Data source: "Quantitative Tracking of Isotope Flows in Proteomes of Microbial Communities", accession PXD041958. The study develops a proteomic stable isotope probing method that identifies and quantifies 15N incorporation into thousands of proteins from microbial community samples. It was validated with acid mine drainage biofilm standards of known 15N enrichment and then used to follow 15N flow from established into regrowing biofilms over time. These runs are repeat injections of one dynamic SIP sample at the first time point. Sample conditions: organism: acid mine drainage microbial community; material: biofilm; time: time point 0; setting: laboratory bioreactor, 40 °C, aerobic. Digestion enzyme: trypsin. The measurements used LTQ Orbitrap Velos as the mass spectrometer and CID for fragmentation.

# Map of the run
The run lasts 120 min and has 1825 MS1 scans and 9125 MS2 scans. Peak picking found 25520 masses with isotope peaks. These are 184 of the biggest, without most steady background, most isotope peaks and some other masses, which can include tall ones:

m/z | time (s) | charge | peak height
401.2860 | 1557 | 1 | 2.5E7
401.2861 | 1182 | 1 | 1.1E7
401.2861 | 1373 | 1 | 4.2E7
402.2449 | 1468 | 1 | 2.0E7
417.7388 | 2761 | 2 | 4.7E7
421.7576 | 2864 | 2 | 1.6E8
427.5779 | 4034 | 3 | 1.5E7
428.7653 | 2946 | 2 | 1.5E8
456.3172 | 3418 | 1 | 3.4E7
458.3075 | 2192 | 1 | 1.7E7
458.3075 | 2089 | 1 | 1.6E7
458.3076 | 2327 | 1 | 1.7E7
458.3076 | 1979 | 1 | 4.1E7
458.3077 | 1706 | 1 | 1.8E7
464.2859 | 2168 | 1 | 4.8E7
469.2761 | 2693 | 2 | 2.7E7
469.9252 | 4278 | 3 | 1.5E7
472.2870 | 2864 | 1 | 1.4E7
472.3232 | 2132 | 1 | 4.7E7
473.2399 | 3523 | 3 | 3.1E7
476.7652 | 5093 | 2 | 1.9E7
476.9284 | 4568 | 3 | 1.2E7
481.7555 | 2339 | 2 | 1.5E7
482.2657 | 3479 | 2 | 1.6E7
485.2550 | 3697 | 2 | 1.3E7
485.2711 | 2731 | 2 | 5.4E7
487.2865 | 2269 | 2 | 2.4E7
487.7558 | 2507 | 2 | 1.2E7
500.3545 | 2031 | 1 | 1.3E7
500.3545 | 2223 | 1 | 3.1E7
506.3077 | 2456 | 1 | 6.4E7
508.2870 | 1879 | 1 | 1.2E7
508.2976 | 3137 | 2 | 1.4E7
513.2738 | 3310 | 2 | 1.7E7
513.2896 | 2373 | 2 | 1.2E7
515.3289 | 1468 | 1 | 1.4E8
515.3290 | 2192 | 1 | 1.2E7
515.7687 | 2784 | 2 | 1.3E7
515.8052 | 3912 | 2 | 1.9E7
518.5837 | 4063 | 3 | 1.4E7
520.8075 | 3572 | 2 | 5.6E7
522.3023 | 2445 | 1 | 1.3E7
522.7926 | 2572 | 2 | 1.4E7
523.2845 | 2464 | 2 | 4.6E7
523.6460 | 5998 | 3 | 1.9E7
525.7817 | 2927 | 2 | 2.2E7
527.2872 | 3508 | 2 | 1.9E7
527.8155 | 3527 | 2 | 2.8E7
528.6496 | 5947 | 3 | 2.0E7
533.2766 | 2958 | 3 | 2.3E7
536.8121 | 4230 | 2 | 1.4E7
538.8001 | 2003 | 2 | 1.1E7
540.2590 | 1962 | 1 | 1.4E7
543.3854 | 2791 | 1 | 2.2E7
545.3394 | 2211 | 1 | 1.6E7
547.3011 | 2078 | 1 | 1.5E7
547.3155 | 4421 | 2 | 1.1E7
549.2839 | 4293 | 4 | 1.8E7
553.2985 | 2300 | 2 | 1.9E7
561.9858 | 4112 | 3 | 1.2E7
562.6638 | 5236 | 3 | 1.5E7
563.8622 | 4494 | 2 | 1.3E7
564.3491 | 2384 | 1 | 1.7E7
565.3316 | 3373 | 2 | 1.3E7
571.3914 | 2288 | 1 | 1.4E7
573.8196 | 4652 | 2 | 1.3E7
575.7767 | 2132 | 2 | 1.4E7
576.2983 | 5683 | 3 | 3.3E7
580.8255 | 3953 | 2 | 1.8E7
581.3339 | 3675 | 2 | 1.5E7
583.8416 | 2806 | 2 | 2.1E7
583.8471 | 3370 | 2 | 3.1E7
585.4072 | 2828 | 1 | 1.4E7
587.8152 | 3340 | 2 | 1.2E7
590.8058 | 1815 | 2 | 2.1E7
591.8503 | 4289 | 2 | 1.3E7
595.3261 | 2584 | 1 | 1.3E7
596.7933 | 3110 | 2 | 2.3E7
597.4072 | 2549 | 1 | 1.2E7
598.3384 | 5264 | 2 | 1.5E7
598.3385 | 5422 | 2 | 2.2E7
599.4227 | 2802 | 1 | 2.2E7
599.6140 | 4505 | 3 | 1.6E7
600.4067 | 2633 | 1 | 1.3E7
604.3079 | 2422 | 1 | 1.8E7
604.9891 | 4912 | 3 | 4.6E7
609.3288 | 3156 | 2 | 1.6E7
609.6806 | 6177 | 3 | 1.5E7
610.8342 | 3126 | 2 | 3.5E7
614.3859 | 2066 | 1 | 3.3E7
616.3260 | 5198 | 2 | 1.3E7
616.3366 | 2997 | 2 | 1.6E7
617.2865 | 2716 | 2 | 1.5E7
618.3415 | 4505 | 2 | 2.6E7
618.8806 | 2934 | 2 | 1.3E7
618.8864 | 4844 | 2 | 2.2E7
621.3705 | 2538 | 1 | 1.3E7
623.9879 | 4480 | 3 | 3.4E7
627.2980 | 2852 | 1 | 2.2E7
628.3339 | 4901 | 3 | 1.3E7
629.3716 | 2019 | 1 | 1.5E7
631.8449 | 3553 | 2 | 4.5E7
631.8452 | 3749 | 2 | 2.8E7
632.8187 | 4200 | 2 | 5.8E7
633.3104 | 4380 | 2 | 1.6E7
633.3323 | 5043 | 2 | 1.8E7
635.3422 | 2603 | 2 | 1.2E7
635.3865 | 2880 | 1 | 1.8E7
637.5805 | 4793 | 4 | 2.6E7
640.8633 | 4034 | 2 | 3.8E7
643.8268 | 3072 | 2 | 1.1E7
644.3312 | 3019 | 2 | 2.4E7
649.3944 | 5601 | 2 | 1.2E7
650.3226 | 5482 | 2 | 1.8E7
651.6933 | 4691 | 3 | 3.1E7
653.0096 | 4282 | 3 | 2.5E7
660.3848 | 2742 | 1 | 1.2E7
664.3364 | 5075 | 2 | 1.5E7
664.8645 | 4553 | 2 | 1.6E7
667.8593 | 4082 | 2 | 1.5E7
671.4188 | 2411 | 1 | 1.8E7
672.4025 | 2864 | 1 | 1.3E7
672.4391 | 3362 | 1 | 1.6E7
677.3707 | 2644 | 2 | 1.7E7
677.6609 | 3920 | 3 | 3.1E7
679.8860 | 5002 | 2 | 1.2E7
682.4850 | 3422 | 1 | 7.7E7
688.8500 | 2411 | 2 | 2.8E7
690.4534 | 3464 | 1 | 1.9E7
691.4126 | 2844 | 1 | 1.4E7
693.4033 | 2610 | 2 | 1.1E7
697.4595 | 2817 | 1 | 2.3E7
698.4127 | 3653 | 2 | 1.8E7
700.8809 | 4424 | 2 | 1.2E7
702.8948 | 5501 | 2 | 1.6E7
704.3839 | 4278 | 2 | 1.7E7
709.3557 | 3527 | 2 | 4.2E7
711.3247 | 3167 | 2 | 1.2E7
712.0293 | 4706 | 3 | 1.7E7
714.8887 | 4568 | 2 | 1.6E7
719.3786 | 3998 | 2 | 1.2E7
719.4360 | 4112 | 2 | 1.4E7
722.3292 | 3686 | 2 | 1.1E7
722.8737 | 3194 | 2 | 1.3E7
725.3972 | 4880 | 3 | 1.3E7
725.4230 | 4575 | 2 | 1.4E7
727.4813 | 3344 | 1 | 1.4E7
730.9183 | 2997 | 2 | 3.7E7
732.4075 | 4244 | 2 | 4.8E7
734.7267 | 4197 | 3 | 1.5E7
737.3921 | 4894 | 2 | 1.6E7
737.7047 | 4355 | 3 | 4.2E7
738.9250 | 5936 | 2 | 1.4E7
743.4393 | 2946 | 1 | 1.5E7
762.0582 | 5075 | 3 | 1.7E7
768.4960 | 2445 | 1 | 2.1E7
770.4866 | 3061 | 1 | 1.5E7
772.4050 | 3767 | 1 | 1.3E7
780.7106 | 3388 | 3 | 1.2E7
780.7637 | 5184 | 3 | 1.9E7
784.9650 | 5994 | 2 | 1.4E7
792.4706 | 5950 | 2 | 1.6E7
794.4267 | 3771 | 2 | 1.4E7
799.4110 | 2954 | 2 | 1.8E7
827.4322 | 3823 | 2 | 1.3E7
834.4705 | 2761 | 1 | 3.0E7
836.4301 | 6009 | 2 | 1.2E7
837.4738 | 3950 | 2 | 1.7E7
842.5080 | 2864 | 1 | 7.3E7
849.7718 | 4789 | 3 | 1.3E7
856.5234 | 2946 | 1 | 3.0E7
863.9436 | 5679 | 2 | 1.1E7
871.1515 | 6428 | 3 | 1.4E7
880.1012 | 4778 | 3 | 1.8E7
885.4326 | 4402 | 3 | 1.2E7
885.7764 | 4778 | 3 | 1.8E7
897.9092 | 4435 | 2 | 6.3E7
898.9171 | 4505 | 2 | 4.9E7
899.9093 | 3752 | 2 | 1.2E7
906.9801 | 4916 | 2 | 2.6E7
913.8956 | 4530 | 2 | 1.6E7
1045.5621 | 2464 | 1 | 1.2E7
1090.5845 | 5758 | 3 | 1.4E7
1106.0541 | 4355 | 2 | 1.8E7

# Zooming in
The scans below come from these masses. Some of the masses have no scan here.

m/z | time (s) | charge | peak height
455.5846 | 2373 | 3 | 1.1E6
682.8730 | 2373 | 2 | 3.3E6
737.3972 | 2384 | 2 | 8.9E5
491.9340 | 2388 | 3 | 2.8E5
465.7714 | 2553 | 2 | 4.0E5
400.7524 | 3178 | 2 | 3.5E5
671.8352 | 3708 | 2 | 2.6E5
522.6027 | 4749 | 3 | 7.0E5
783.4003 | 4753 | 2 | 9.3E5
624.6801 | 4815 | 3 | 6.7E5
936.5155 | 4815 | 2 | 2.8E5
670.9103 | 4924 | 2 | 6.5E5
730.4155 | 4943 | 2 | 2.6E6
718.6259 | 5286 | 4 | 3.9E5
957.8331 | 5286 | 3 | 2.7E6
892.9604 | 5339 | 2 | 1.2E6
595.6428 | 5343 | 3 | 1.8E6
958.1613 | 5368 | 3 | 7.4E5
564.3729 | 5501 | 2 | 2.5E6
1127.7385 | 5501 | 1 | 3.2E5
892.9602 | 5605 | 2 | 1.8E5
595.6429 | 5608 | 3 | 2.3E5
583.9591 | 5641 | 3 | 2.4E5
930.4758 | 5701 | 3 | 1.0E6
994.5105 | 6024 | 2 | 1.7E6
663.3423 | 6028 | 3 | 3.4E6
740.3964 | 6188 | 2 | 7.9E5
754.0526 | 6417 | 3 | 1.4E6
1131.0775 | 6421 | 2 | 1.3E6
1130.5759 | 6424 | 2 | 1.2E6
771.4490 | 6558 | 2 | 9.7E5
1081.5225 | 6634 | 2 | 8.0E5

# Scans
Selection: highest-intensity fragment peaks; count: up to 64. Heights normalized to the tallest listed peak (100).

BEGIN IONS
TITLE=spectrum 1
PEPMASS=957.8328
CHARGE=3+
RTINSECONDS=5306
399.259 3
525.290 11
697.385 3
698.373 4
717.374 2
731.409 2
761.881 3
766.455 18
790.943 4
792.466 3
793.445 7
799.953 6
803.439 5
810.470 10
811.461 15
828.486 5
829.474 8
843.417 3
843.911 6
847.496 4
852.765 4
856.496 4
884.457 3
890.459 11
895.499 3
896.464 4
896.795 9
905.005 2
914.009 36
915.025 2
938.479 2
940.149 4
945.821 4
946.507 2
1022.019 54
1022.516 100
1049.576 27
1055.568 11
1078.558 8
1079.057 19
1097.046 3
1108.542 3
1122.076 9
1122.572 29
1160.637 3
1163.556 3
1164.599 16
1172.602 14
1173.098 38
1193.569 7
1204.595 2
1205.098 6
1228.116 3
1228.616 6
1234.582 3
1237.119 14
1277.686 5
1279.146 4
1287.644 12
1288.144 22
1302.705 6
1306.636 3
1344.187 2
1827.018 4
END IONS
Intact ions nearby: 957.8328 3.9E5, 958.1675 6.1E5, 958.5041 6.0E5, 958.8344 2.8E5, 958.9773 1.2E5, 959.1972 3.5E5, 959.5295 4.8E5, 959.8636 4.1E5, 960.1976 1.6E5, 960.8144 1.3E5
Annotation:
y15(2+)	761.881
y16(2+)	843.417
y19(2+)	1022.019
y20(2+)	1078.558
y21(2+)	1122.076
y22(2+)	1172.602
y23(2+)	1237.119
y24(2+)	1287.644
y25(2+)	1344.187
y25(3+)	896.464
b4	399.259
b8	829.474
y23-H2O(2+)	1228.116
y23-NH3(2+)	1228.616
b7-H2O	698.373
b8-H2O	811.461
b10-H2O	1055.568
y25(3+)+i	896.795
y19(2+)+i	1022.516
y20(2+)+i	1079.057
y22(2+)+i	1173.098
y24(2+)+i	1288.144
ID: LALTQ[Deamidated]TSIPFIYGNYGDTNAVASGLKR - 20%; alternatively LALTQTSIPFIYGNYGDTN[Deamidated]AVASGLKR - 20%; alternatively LALTQTSIPFIYGN[Deamidated]YGDTNAVASGLKR - 10%

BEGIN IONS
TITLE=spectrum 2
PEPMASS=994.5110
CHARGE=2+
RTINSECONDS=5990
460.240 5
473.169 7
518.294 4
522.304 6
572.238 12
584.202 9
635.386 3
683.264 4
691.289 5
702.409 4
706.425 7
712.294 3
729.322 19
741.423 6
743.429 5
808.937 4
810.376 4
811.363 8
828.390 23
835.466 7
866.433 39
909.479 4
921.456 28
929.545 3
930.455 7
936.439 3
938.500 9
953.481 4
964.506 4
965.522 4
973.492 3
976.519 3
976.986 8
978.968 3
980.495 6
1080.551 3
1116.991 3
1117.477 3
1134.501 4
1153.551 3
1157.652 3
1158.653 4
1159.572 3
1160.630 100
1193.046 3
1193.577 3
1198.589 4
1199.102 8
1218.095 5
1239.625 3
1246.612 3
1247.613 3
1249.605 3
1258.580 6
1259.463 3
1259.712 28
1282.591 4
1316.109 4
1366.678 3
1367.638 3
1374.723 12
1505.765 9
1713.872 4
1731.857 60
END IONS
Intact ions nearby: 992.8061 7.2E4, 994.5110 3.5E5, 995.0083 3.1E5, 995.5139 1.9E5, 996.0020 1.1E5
Annotation:
y4	522.304
y5	635.386
y6	706.425
y7	835.466
y8	964.506
y10	1160.630
y12	1374.723
y13	1505.765
y15	1731.857
y15(2+)	866.433
y16(2+)	930.455
b6	729.322
b7	828.390
b10	1153.551
b11	1282.591
y16-H2O(2+)	921.456
b6-NH3	712.294
b7-H2O	810.376
b7-NH3	811.363
internal PEMD	473.169
internal PEMDV	572.238
ID: KQPEMDVPVEEALSLFR - 99%

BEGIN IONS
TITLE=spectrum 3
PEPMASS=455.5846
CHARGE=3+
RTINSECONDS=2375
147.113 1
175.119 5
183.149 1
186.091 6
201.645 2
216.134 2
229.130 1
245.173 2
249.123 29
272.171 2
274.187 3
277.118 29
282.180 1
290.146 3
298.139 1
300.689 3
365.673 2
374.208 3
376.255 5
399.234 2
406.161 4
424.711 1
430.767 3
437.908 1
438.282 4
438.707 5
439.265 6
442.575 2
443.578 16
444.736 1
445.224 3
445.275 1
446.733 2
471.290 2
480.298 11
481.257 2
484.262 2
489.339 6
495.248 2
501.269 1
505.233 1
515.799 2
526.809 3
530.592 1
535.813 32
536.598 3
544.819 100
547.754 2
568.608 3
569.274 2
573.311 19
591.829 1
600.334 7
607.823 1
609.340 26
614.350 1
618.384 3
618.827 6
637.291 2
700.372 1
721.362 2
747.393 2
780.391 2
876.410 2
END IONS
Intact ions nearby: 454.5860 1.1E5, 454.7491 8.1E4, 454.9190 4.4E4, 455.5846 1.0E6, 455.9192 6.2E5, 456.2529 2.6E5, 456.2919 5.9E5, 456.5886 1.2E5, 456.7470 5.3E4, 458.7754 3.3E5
Annotation:
y1	147.113
y3	376.255
y4	489.339
y4(2+)	245.173
y5	618.384
y7(2+)	430.767
y8(2+)	480.298
y9(2+)	544.819
y10(2+)	609.340
b2	277.118
b3	406.161
b4	505.233
b7	876.410
b7(2+)	438.707
b8(2+)	495.248
y5-H2O(2+)	300.689
y8-H2O(2+)	471.290
y9-H2O(2+)	535.813
y10-H2O(2+)	600.334
b6-NH3(2+)	365.673
a2	249.123
ID: FEEVNKELTKK - 99%

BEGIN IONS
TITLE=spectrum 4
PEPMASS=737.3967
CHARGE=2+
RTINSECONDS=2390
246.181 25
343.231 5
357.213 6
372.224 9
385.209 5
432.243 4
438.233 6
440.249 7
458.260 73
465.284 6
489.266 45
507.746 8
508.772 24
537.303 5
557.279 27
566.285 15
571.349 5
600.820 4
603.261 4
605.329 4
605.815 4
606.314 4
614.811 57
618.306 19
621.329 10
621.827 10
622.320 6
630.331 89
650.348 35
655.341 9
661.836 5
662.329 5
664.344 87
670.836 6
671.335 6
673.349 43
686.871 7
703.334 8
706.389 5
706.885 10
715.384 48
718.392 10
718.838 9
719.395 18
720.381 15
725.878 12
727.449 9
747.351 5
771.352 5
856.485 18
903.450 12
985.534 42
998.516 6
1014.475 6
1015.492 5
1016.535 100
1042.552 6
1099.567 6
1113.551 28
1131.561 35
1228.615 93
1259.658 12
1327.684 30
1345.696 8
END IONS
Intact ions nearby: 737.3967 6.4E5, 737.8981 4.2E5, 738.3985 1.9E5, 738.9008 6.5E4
Annotation:
y2	246.181
y4	432.243
y5	489.266
y6	618.306
y7	747.351
y8	903.450
y9	1016.535
y9(2+)	508.772
y10	1131.561
y10(2+)	566.285
y11	1259.658
y11(2+)	630.331
y12(2+)	686.871
b3	343.231
b4	458.260
b5	571.349
b6	727.449
b7	856.485
b8	985.534
b9	1042.552
b10	1099.567
b11	1228.615
b11(2+)	614.811
b12	1327.684
b12(2+)	664.344
y3-H2O	357.213
y9-H2O	998.516
y10-H2O	1113.551
y10-H2O(2+)	557.279
y11-H2O(2+)	621.329
b4-H2O	440.249
b12-H2O(2+)	655.341
y11-H2O(2+)+i	621.827
ID: TIKDIREEGGEVK - 99%

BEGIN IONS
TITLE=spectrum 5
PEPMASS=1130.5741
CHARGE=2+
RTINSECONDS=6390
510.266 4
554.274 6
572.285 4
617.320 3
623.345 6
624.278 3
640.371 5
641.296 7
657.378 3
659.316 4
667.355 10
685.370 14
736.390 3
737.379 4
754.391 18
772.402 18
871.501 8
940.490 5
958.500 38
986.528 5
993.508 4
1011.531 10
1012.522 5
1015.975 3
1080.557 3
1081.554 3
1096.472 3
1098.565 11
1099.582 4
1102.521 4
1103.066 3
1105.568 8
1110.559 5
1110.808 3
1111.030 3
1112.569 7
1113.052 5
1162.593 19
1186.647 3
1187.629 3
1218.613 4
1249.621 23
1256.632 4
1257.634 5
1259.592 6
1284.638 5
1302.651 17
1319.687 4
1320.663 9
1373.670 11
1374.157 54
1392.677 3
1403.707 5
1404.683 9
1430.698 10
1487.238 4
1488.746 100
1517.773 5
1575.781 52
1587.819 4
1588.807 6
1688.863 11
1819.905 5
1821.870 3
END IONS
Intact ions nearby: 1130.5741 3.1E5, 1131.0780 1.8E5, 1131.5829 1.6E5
Annotation:
y5	617.320
y8	958.500
y9	1105.568
y10	1162.593
y11	1249.621
y12	1320.663
y14	1488.746
y15	1575.781
y16	1688.863
y17	1819.905
b7	572.285
b8	685.370
b9	772.402
b11	940.490
b12	1011.531
b13	1098.565
b15	1302.651
b7-H2O	554.274
b8-H2O	667.355
b9-H2O	754.391
b12-H2O	993.508
b13-H2O	1080.557
b15-H2O	1284.638
a8	657.378
b13-H2O+i	1081.554
ID: AGAGIAMLSPAASGFPMLEELAR - 90%

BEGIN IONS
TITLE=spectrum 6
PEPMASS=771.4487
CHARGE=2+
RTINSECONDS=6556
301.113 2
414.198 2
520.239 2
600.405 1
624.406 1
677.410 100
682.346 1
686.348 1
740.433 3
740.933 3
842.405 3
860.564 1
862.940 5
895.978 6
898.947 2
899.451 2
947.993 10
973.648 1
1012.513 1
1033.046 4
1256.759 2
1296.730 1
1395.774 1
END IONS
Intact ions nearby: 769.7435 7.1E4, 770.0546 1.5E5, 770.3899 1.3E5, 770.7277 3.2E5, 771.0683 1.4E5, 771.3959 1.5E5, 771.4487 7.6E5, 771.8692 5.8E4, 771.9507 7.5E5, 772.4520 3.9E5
Annotation:
y5	600.405
y7	860.564
y8	973.648
y11	1256.759
y12(2+)	677.410
b7	682.346
b12	1296.730
b13	1395.774
ID: TSPPADLFLQLLVK - 99%

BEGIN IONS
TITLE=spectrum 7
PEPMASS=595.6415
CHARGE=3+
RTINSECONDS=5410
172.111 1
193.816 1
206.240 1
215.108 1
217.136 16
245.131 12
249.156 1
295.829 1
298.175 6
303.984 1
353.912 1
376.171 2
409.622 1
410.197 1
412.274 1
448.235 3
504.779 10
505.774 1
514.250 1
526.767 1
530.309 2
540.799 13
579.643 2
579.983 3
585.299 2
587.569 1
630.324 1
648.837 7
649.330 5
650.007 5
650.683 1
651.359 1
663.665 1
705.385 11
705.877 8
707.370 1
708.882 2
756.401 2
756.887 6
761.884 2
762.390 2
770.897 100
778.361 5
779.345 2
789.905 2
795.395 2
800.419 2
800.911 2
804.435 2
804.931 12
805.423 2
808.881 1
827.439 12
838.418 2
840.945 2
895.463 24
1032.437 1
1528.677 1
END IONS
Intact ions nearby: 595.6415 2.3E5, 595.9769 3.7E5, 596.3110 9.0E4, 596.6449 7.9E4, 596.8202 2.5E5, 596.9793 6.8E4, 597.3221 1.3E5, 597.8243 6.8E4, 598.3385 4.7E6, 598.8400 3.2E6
Annotation:
y9(2+)	540.799
y11(2+)	648.837
y13(2+)	770.897
y14(2+)	827.439
b2	245.131
b3	376.171
y13-NH3(2+)	762.390
a2	217.136
ID: MIMITDLKDTFELSK - 90%

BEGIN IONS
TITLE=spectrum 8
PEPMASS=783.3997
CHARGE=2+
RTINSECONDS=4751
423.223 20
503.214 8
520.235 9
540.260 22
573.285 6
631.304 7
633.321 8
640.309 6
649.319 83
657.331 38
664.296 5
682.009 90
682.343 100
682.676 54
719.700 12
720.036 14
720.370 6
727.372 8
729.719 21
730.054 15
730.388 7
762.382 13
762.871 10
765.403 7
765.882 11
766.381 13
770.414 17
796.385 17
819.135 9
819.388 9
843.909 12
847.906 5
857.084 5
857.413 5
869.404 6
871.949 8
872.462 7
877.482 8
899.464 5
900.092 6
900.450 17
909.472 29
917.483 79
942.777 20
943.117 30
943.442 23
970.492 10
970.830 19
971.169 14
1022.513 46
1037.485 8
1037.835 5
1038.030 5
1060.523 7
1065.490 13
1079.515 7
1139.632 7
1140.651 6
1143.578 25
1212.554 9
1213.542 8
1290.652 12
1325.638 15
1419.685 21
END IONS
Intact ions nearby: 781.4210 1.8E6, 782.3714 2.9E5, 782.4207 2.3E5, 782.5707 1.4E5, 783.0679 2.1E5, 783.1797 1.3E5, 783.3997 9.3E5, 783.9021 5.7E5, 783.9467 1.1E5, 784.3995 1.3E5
Annotation:
y3	423.223
y5	649.319
y6	796.385
y7	909.472
b6	657.331
b7	770.414
b8	917.483
b10	1143.578
b11	1290.652
b12	1419.685
y5-H2O	631.304
b6-NH3	640.309
b8-H2O	899.464
b8-NH3	900.450
internal PEFE	503.214
ID: NTGRLDLFPEFEK - 99%

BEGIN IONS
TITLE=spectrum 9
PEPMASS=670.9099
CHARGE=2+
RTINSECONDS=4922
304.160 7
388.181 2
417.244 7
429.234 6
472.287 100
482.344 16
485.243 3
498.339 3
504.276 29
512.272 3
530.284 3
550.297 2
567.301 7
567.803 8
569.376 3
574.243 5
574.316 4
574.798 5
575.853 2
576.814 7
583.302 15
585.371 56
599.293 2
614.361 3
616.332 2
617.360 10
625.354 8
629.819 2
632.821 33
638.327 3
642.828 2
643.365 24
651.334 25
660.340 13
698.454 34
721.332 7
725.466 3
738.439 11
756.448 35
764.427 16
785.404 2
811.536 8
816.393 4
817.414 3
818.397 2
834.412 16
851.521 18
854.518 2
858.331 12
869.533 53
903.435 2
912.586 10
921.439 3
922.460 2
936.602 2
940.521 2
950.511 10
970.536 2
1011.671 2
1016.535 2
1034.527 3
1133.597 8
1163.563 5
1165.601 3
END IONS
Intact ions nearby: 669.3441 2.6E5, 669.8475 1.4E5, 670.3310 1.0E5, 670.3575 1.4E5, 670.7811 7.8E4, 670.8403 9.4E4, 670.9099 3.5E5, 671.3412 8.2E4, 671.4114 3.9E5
Annotation:
y4	472.287
y5	585.371
y6	698.454
y7	811.536
y8	912.586
b4	429.234
b5	530.284
b6	643.365
b7	756.448
b8	869.533
b5-H2O	512.272
b6-H2O	625.354
b7-H2O	738.439
b8-H2O	851.521
ID: LSEVTLLIPVTR - 99%

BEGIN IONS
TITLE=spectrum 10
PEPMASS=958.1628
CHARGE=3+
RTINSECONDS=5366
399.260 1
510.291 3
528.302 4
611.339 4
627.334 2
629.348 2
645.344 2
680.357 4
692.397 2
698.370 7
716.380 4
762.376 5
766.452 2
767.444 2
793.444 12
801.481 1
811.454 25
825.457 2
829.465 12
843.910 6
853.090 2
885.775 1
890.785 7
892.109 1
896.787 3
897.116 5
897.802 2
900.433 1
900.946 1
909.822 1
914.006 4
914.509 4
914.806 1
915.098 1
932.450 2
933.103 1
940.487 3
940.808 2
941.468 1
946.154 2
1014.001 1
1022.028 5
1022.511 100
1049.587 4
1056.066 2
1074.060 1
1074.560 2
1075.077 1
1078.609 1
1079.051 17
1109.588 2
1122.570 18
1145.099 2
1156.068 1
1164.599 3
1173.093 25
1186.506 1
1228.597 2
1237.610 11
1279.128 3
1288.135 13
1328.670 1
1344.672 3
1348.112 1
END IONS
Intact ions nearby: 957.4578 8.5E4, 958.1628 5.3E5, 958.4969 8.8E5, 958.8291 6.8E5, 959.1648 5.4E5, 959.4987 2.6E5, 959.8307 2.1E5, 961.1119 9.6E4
Annotation:
y15(2+)	762.376
y16(2+)	843.910
y19(2+)	1022.511
y20(2+)	1079.051
y21(2+)	1122.570
y22(2+)	1173.093
y23(2+)	1237.610
y24(2+)	1288.135
y25(2+)	1344.672
y25(3+)	896.787
b4	399.260
b5	528.302
b6	629.348
b7	716.380
b8	829.465
y19-NH3(2+)	1014.001
y23-H2O(2+)	1228.597
y24-H2O(2+)	1279.128
b5-H2O	510.291
b6-H2O	611.339
b7-H2O	698.370
b8-H2O	811.454
y25(3+)+i	897.116
ID: LALTQ[Deamidated]TSIPFIYGNYGDTN[Deamidated]AVASGLKR - 50%; alternatively LALTQ[Deamidated]TSIPFIYGN[Deamidated]YGDTNAVASGLKR - 35%

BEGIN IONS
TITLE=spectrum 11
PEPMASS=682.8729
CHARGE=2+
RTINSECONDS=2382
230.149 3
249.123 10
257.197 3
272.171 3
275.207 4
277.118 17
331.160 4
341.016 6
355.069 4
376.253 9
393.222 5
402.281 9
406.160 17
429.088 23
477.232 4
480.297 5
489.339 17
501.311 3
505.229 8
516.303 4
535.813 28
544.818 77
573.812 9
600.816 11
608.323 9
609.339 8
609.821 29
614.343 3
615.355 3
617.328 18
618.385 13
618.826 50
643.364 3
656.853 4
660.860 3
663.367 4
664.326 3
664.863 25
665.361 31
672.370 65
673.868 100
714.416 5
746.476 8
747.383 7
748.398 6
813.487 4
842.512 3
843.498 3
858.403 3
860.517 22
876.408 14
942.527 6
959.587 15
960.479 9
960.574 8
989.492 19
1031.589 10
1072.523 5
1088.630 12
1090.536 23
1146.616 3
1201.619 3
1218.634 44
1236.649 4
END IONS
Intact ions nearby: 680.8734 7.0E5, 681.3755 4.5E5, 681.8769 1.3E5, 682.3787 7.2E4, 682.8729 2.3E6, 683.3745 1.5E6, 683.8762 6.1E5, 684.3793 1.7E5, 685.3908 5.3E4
Same neutral mass as scan 3, in a different charge state and at about the same time. Shared peaks include scan 3's b4, b7, y3, y4, y5, y8(2+), y9(2+) and y10(2+).
Annotation:
y2	275.207
y3	376.253
y4	489.339
y5	618.385
y6	746.476
y7	860.517
y8	959.587
y8(2+)	480.297
y9	1088.630
y9(2+)	544.818
y10(2+)	609.339
b2	277.118
b3	406.160
b4	505.229
b7	876.408
b8	989.492
b9	1090.536
b10	1218.634
b10(2+)	609.821
y2-H2O	257.197
y7-H2O	842.512
y7-NH3	843.498
y9-H2O(2+)	535.813
b7-H2O	858.403
b9-H2O	1072.523
b10-H2O(2+)	600.816
a2	249.123
a4	477.232
precursor-H2O(2+)	673.868
internal TK	230.149
ID: FEEVNKELTKK - 99%

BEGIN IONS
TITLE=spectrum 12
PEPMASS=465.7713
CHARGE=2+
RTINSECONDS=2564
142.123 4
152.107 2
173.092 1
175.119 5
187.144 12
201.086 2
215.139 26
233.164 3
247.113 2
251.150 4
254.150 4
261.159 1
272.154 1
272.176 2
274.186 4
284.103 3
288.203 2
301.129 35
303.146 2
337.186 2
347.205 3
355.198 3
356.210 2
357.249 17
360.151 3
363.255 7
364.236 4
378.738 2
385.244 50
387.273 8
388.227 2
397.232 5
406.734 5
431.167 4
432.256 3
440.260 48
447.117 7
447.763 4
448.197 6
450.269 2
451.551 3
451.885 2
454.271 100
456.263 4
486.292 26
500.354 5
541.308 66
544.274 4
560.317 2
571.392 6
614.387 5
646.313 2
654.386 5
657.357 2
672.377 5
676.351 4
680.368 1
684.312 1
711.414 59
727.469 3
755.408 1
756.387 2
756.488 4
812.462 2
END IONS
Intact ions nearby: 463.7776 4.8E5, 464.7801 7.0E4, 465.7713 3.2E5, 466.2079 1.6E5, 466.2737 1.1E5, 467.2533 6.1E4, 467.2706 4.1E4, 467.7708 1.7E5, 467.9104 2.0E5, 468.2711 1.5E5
Annotation:
y1	175.119
y2	274.186
y3	387.273
y4	500.354
y5	571.392
y7(2+)	378.738
b4	360.151
b6	544.274
b7	657.357
ID: SSGQAILVR - 80%

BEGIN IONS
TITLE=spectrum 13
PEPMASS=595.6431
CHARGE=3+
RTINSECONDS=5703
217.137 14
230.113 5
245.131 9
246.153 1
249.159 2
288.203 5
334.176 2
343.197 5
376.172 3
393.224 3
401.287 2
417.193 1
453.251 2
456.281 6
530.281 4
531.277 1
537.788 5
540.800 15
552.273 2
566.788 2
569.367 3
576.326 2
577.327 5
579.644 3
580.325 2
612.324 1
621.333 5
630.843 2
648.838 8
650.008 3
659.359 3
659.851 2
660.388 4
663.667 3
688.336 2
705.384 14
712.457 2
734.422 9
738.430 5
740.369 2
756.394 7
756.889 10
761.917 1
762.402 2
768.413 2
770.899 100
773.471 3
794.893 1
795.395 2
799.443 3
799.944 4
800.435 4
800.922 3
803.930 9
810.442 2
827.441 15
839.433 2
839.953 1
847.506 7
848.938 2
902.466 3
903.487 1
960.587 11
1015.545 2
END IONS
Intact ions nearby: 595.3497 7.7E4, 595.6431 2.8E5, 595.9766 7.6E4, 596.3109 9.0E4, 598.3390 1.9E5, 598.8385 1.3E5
The same precursor as scan 7, but 5 min later. Recurring here: scan 7's b2, b3, y9(2+), y11(2+), y13(2+) and y14(2+).
Annotation:
y9(2+)	540.800
y11(2+)	648.838
y12(2+)	705.384
y13(2+)	770.899
y14(2+)	827.441
b2	245.131
b3	376.172
b9(2+)	531.277
a2	217.137
ID: MIMITDLKDTFELSK - 90%

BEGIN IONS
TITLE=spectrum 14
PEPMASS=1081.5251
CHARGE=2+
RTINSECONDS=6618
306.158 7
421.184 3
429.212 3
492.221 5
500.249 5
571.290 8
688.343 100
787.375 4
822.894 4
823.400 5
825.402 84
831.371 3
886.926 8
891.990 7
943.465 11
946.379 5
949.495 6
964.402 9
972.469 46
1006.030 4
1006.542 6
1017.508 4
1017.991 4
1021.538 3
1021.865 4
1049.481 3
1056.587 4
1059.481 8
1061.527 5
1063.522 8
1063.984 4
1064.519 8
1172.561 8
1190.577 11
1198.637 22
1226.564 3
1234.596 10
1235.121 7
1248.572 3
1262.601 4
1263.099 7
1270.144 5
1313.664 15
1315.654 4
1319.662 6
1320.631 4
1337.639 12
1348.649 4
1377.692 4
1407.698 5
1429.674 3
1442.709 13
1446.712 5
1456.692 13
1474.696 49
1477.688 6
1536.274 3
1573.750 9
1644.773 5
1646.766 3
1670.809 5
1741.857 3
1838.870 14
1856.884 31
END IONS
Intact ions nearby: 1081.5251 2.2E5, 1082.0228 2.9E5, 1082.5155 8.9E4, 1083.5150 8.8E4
Annotation:
y2	306.158
y3	421.184
y4	492.221
y6	688.343
y7	825.402
y8	972.469
y10	1198.637
y11	1313.664
y12	1442.709
y13	1573.750
y13(2+)	787.375
y14	1644.773
y14(2+)	822.894
y16(2+)	886.926
y17(2+)	943.465
b9	964.402
b11	1190.577
b12	1337.639
b13	1474.696
b15	1670.809
b16	1741.857
b17	1856.884
b4-H2O	429.212
b5-H2O	500.249
b6-H2O	571.290
b8-H2O	831.371
b10-H2O	1059.481
b11-H2O	1172.561
b13-H2O	1456.692
b17-H2O	1838.870
a13	1446.712
y14(2+)+i	823.400
ID: EFLGAAMEDLLFHPVADMR - 99%

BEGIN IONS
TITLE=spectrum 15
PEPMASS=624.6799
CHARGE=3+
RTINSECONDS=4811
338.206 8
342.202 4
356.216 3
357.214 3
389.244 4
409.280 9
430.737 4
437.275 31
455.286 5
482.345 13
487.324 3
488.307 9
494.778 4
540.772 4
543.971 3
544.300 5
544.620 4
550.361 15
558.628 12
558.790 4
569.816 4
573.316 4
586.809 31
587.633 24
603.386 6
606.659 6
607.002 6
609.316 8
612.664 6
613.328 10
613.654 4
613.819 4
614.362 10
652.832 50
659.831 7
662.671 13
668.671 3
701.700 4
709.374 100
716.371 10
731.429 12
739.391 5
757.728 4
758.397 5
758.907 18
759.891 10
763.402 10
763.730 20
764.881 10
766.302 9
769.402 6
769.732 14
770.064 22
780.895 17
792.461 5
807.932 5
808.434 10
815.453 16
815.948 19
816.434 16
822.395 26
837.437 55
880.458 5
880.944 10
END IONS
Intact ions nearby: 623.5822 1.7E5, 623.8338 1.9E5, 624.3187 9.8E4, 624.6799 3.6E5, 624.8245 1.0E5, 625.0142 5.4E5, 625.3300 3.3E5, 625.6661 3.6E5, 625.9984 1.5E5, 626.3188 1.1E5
Annotation:
y9(2+)	558.790
y10(2+)	609.316
y11(2+)	652.832
y12(2+)	709.374
y13(2+)	758.907
y14(2+)	815.453
y14(3+)	543.971
b3	356.216
b4	455.286
b3-H2O	338.206
b4-H2O	437.275
b5-H2O	550.361
y14(2+)+i	815.948
ID: EILVISTPDDTPLFRR - 90%

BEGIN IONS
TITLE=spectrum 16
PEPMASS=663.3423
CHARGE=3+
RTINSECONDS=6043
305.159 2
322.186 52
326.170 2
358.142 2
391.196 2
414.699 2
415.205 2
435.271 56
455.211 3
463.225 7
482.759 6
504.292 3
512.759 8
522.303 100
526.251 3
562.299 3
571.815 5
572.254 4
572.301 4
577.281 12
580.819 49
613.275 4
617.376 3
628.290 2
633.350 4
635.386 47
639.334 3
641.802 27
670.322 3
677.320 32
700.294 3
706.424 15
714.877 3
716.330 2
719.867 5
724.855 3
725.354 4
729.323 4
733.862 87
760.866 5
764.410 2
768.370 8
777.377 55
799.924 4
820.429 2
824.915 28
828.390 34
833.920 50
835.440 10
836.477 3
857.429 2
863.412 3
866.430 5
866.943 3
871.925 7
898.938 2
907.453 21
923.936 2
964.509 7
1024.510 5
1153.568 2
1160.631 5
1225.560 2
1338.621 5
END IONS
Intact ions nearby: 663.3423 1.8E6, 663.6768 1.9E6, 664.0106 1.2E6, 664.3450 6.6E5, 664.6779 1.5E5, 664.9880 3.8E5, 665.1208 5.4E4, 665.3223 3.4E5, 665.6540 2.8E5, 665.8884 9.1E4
Same neutral mass as scan 2, at another charge. Recurring here: scan 2's b6, b7, y4, y5, y6, y8, y10 and y15(2+).
Annotation:
y2	322.186
y3	435.271
y4	522.303
y5	635.386
y6	706.424
y8	964.509
y8(2+)	482.759
y10	1160.631
y10(2+)	580.819
y15(2+)	866.430
b6	729.323
b7	828.390
b7(2+)	414.699
b8(2+)	463.225
b9	1024.510
b9(2+)	512.759
b10(2+)	577.281
b11(2+)	641.802
b12(2+)	677.320
b13(2+)	733.862
b14(2+)	777.377
b15(2+)	833.920
b16(2+)	907.453
y2-NH3	305.159
y4-H2O	504.292
y5-H2O	617.376
y10-H2O(2+)	571.815
y10-NH3(2+)	572.301
y15-H2O(2+)	857.429
b13-H2O(2+)	724.855
b13-NH3(2+)	725.354
b14-H2O(2+)	768.370
b15-H2O(2+)	824.915
b16-NH3(2+)	898.938
internal PVE	326.170
internal PEM	358.142
internal PVEE	455.211
internal PVEEA	526.251
internal PVEEAL	639.334
b7(2+)+i	415.205
ID: KQPEMDVPVEEALSLFR - 99%

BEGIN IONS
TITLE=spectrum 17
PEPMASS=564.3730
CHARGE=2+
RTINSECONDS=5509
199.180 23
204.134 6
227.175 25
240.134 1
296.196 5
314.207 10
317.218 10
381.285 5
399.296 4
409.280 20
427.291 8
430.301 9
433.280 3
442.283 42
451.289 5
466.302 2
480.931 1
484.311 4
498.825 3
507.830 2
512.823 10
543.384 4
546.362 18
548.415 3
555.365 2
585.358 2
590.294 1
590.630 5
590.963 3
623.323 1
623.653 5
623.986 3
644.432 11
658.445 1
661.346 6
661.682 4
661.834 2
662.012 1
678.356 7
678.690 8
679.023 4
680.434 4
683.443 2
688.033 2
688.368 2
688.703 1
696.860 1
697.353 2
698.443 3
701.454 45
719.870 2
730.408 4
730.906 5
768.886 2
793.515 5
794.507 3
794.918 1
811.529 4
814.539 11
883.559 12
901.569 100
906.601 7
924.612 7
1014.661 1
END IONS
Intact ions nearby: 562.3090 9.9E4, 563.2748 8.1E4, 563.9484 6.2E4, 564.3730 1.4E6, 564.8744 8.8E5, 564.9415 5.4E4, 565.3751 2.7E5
Annotation:
y2	204.134
y3	317.218
y4	430.301
y5	543.384
y6	644.432
y7	701.454
y8	814.539
y9	901.569
y9(2+)	451.289
y10	1014.661
y10(2+)	507.830
b2	227.175
b3	314.207
b4	427.291
b5	484.311
b6	585.358
b7	698.443
b8	811.529
b9	924.612
y7-H2O	683.443
y9-H2O	883.559
y9-H2O(2+)	442.283
y10-H2O(2+)	498.825
b3-H2O	296.196
b4-H2O	409.280
b5-H2O	466.302
b7-H2O	680.434
b8-H2O	793.515
b9-H2O	906.601
a2	199.180
a4	399.296
precursor-H2O(2+)	555.365
ID: LLSLGTIILGK - 99%

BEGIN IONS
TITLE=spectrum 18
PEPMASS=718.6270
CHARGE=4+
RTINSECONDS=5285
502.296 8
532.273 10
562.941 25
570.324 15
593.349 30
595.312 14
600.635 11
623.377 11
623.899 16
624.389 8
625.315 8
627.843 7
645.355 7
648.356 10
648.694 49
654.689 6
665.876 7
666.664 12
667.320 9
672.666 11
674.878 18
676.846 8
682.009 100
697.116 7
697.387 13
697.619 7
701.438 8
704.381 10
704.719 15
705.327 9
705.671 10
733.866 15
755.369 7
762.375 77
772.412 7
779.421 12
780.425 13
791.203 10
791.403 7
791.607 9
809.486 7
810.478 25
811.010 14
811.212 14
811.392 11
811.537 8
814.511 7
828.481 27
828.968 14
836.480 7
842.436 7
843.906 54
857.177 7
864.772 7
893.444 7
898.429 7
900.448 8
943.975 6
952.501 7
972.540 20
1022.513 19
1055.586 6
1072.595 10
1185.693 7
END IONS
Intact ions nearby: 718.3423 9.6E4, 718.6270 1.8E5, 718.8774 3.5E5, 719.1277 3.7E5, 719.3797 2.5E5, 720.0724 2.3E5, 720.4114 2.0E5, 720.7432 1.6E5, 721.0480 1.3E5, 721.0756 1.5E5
Annotation:
y12(2+)	595.312
y13(2+)	676.846
y14(2+)	733.866
y15(2+)	762.375
y16(2+)	843.906
y16(3+)	562.941
y17(2+)	900.448
y17(3+)	600.635
y19(2+)	1022.513
y19(3+)	682.009
b8	828.481
b10	1072.595
b11	1185.693
b7-H2O	697.387
b8-H2O	810.478
b10-NH3	1055.586
ID: LALTQTSIPFIYGNYGDTN[Deamidated]AVASGLKR - 70%

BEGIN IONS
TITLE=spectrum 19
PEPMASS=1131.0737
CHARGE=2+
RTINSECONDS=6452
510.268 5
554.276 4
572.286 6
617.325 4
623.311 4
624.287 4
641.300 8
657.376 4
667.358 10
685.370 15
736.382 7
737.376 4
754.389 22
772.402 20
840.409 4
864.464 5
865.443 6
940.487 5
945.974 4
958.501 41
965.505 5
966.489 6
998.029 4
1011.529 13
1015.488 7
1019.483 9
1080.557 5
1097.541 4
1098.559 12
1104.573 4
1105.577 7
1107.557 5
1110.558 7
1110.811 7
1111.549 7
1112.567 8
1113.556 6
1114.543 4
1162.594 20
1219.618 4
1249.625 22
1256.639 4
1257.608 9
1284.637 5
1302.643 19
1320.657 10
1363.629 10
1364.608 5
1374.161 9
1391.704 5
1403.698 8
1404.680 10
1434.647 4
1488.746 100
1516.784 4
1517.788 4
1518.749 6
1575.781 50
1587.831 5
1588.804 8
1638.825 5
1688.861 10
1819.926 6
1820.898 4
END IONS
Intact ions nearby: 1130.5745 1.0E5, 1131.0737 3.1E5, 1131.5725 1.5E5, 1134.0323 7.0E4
Annotation:
y5	617.325
y8	958.501
y9	1105.577
y10	1162.594
y11	1249.625
y12	1320.657
y13	1391.704
y14	1488.746
y15	1575.781
y16	1688.861
y17	1819.926
y18(2+)	945.974
b7	572.286
b8	685.370
b9	772.402
b11	940.487
b12	1011.529
b13	1098.559
b15	1302.643
b7-H2O	554.276
b8-H2O	667.358
b9-H2O	754.389
b13-H2O	1080.557
b15-H2O	1284.637
a8	657.376
ID: AGAGIAMLSPAASGFPMLEELAR isolated at M+1 - 99%

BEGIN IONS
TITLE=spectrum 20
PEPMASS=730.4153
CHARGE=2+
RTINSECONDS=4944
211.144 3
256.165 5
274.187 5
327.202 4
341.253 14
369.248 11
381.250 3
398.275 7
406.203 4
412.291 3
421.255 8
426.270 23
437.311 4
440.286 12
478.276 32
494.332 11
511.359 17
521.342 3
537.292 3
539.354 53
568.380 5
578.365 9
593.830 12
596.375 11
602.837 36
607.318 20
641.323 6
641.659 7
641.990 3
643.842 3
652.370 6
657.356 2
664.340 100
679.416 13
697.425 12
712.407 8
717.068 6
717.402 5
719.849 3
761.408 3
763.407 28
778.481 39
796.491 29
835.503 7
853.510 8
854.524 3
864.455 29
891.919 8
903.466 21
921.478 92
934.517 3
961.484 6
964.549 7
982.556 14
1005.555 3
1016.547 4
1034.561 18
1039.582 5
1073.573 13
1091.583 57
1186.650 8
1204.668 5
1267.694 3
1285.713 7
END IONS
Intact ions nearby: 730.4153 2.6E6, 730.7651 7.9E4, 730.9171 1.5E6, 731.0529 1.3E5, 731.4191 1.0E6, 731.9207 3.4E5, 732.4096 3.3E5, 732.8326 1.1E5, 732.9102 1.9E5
Annotation:
y2	274.187
y3	421.255
y4	478.276
y5	607.318
y6	664.340
y7	763.407
y8	864.455
y9	921.478
y10	1034.561
y11	1091.583
y12	1204.668
y12(2+)	602.837
y13(2+)	652.370
b3	256.165
b4	369.248
b5	426.270
b6	539.354
b7	596.375
b8	697.425
b9	796.491
b10	853.510
b11	982.556
b12	1039.582
b13	1186.650
b14	1285.713
y9-H2O	903.466
y10-H2O	1016.547
y11-H2O	1073.573
y11-H2O(2+)	537.292
y12-H2O(2+)	593.830
b6-H2O	521.342
b7-H2O	578.365
b8-H2O	679.416
b9-H2O	778.481
b10-H2O	835.503
b11-H2O	964.549
b14-H2O	1267.694
a4	341.253
a5	398.275
a6	511.359
a7	568.380
internal GVIG	327.202
ID: VGVIGLGTVGQ[Deamidated]GFVR - 99%

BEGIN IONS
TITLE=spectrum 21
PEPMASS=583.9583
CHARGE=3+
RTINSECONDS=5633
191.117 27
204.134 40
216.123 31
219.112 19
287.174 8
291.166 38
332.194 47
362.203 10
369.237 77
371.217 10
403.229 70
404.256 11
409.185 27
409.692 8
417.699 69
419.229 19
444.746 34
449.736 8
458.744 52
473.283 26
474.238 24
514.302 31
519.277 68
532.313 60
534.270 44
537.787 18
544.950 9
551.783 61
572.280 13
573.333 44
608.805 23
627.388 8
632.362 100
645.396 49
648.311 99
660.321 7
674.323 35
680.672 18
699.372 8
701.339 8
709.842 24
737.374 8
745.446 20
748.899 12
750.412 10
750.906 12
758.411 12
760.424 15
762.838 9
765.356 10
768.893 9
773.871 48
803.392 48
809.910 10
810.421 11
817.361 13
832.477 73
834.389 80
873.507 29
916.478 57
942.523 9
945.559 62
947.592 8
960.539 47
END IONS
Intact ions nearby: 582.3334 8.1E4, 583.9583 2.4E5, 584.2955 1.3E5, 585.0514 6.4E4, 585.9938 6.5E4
Annotation:
y2	204.134
y3	332.194
y4	403.229
y5	534.270
y6	648.311
y7	834.389
y7(2+)	417.699
y8(2+)	474.238
y14(2+)	809.910
b7	803.392
b8	916.478
b8(2+)	458.744
b9(2+)	551.783
b10(2+)	608.805
b11(2+)	674.323
b12(2+)	709.842
b13(2+)	773.871
y7-NH3	817.361
y7-NH3(2+)	409.185
b8-H2O(2+)	449.736
b13-NH3(2+)	765.356
ID: MDKIVSEIWNMAQGK - 99%

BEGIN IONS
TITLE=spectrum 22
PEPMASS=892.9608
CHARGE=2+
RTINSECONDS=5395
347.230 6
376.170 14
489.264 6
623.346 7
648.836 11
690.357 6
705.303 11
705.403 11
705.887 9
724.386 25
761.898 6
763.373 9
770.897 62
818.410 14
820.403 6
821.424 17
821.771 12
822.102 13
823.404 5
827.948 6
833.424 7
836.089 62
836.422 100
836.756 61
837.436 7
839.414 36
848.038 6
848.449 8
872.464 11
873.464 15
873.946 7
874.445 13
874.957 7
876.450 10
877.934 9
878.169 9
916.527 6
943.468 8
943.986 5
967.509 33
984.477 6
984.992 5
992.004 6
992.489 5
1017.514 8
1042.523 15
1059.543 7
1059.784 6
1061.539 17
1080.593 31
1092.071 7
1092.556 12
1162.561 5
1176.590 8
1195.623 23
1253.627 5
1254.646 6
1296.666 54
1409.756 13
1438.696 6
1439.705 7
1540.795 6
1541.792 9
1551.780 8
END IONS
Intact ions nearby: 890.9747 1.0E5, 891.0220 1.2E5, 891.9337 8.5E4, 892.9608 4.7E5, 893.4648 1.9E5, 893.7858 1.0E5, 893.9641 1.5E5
Same neutral mass as scan 13, in a different charge state, but 5 min earlier. Recurring here: scan 13's b3, y11(2+) and y13(2+).
Annotation:
y3	347.230
y5	623.346
y6	724.386
y7	839.414
y8	967.509
y9	1080.593
y10	1195.623
y11	1296.666
y11(2+)	648.836
y12	1409.756
y13	1540.795
y13(2+)	770.897
b3	376.170
b7	818.410
b9	1061.539
b12	1438.696
b13	1551.780
y13-H2O(2+)	761.898
b12+i	1439.705
y13+i	1541.792
ID: MIMITDLKDTFELSK - 99%

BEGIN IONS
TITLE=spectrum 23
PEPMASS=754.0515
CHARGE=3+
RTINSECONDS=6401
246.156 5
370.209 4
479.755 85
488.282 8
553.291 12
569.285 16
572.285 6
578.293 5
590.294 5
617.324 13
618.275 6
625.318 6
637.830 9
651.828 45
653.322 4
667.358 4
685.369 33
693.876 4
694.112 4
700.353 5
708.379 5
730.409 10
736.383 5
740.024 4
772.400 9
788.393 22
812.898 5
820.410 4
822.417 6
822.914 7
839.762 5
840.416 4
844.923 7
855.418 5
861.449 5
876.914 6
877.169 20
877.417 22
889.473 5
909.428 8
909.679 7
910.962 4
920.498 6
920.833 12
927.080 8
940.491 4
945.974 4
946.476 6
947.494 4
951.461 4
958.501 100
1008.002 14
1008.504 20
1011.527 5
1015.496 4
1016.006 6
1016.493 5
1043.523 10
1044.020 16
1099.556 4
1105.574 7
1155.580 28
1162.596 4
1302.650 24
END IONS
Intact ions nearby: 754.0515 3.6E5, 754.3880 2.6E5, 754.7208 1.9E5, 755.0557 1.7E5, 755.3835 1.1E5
The same neutral mass as scan 5, in a different charge state and at about the same time. Recurring here: scan 5's b9, b11, b12, b15, y5, y8, y9 and y10.
Annotation:
y2	246.156
y4	488.282
y5	617.324
y6	730.409
y7	861.449
y8	958.501
y8(2+)	479.755
y9	1105.574
y9(2+)	553.291
y10	1162.596
y11(2+)	625.318
y15(2+)	788.393
y18(2+)	945.974
b5	370.209
b7	572.285
b8	685.369
b9	772.400
b11	940.491
b12	1011.527
b14	1155.580
b15	1302.650
y12-H2O(2+)	651.828
b8-H2O	667.358
y18(2+)+i	946.476
ID: AGAGIAMLSPAASGFPMLEELAR - 99%

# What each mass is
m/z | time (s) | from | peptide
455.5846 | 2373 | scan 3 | FEEVNKELTKK
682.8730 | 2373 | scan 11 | FEEVNKELTKK
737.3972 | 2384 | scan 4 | TIKDIREEGGEVK
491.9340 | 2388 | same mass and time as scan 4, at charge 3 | TIKDIREEGGEVK
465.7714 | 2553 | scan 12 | SSGQAILVR (uncertain)
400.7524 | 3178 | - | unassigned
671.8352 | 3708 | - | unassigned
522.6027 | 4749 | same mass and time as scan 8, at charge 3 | NTGRLDLFPEFEK
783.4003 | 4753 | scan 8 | NTGRLDLFPEFEK
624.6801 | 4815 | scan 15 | EILVISTPDDTPLFRR
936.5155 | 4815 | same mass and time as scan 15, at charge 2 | EILVISTPDDTPLFRR
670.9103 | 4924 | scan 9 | LSEVTLLIPVTR
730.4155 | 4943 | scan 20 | VGVIGLGTVGQ[Deamidated]GFVR
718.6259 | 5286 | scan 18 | LALTQTSIPFIYGNYGDTN[Deamidated]AVASGLKR (uncertain)
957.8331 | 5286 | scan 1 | LALTQ[Deamidated]TSIPFIYGNYGDTNAVASGLKR (only a guess)
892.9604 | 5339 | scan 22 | MIMITDLKDTFELSK
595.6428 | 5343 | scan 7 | MIMITDLKDTFELSK
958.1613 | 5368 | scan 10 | LALTQ[Deamidated]TSIPFIYGNYGDTN[Deamidated]AVASGLKR (site uncertain)
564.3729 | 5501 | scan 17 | LLSLGTIILGK
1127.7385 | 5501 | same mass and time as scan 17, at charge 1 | LLSLGTIILGK
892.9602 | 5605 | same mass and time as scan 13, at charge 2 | MIMITDLKDTFELSK
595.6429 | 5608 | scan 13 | MIMITDLKDTFELSK
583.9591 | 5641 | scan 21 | MDKIVSEIWNMAQGK
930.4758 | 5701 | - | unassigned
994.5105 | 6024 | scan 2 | KQPEMDVPVEEALSLFR
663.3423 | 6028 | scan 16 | KQPEMDVPVEEALSLFR
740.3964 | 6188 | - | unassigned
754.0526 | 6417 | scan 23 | AGAGIAMLSPAASGFPMLEELAR
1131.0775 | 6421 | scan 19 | AGAGIAMLSPAASGFPMLEELAR isolated at M+1
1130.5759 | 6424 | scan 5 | AGAGIAMLSPAASGFPMLEELAR
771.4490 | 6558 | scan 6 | TSPPADLFLQLLVK
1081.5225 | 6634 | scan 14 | EFLGAAMEDLLFHPVADMR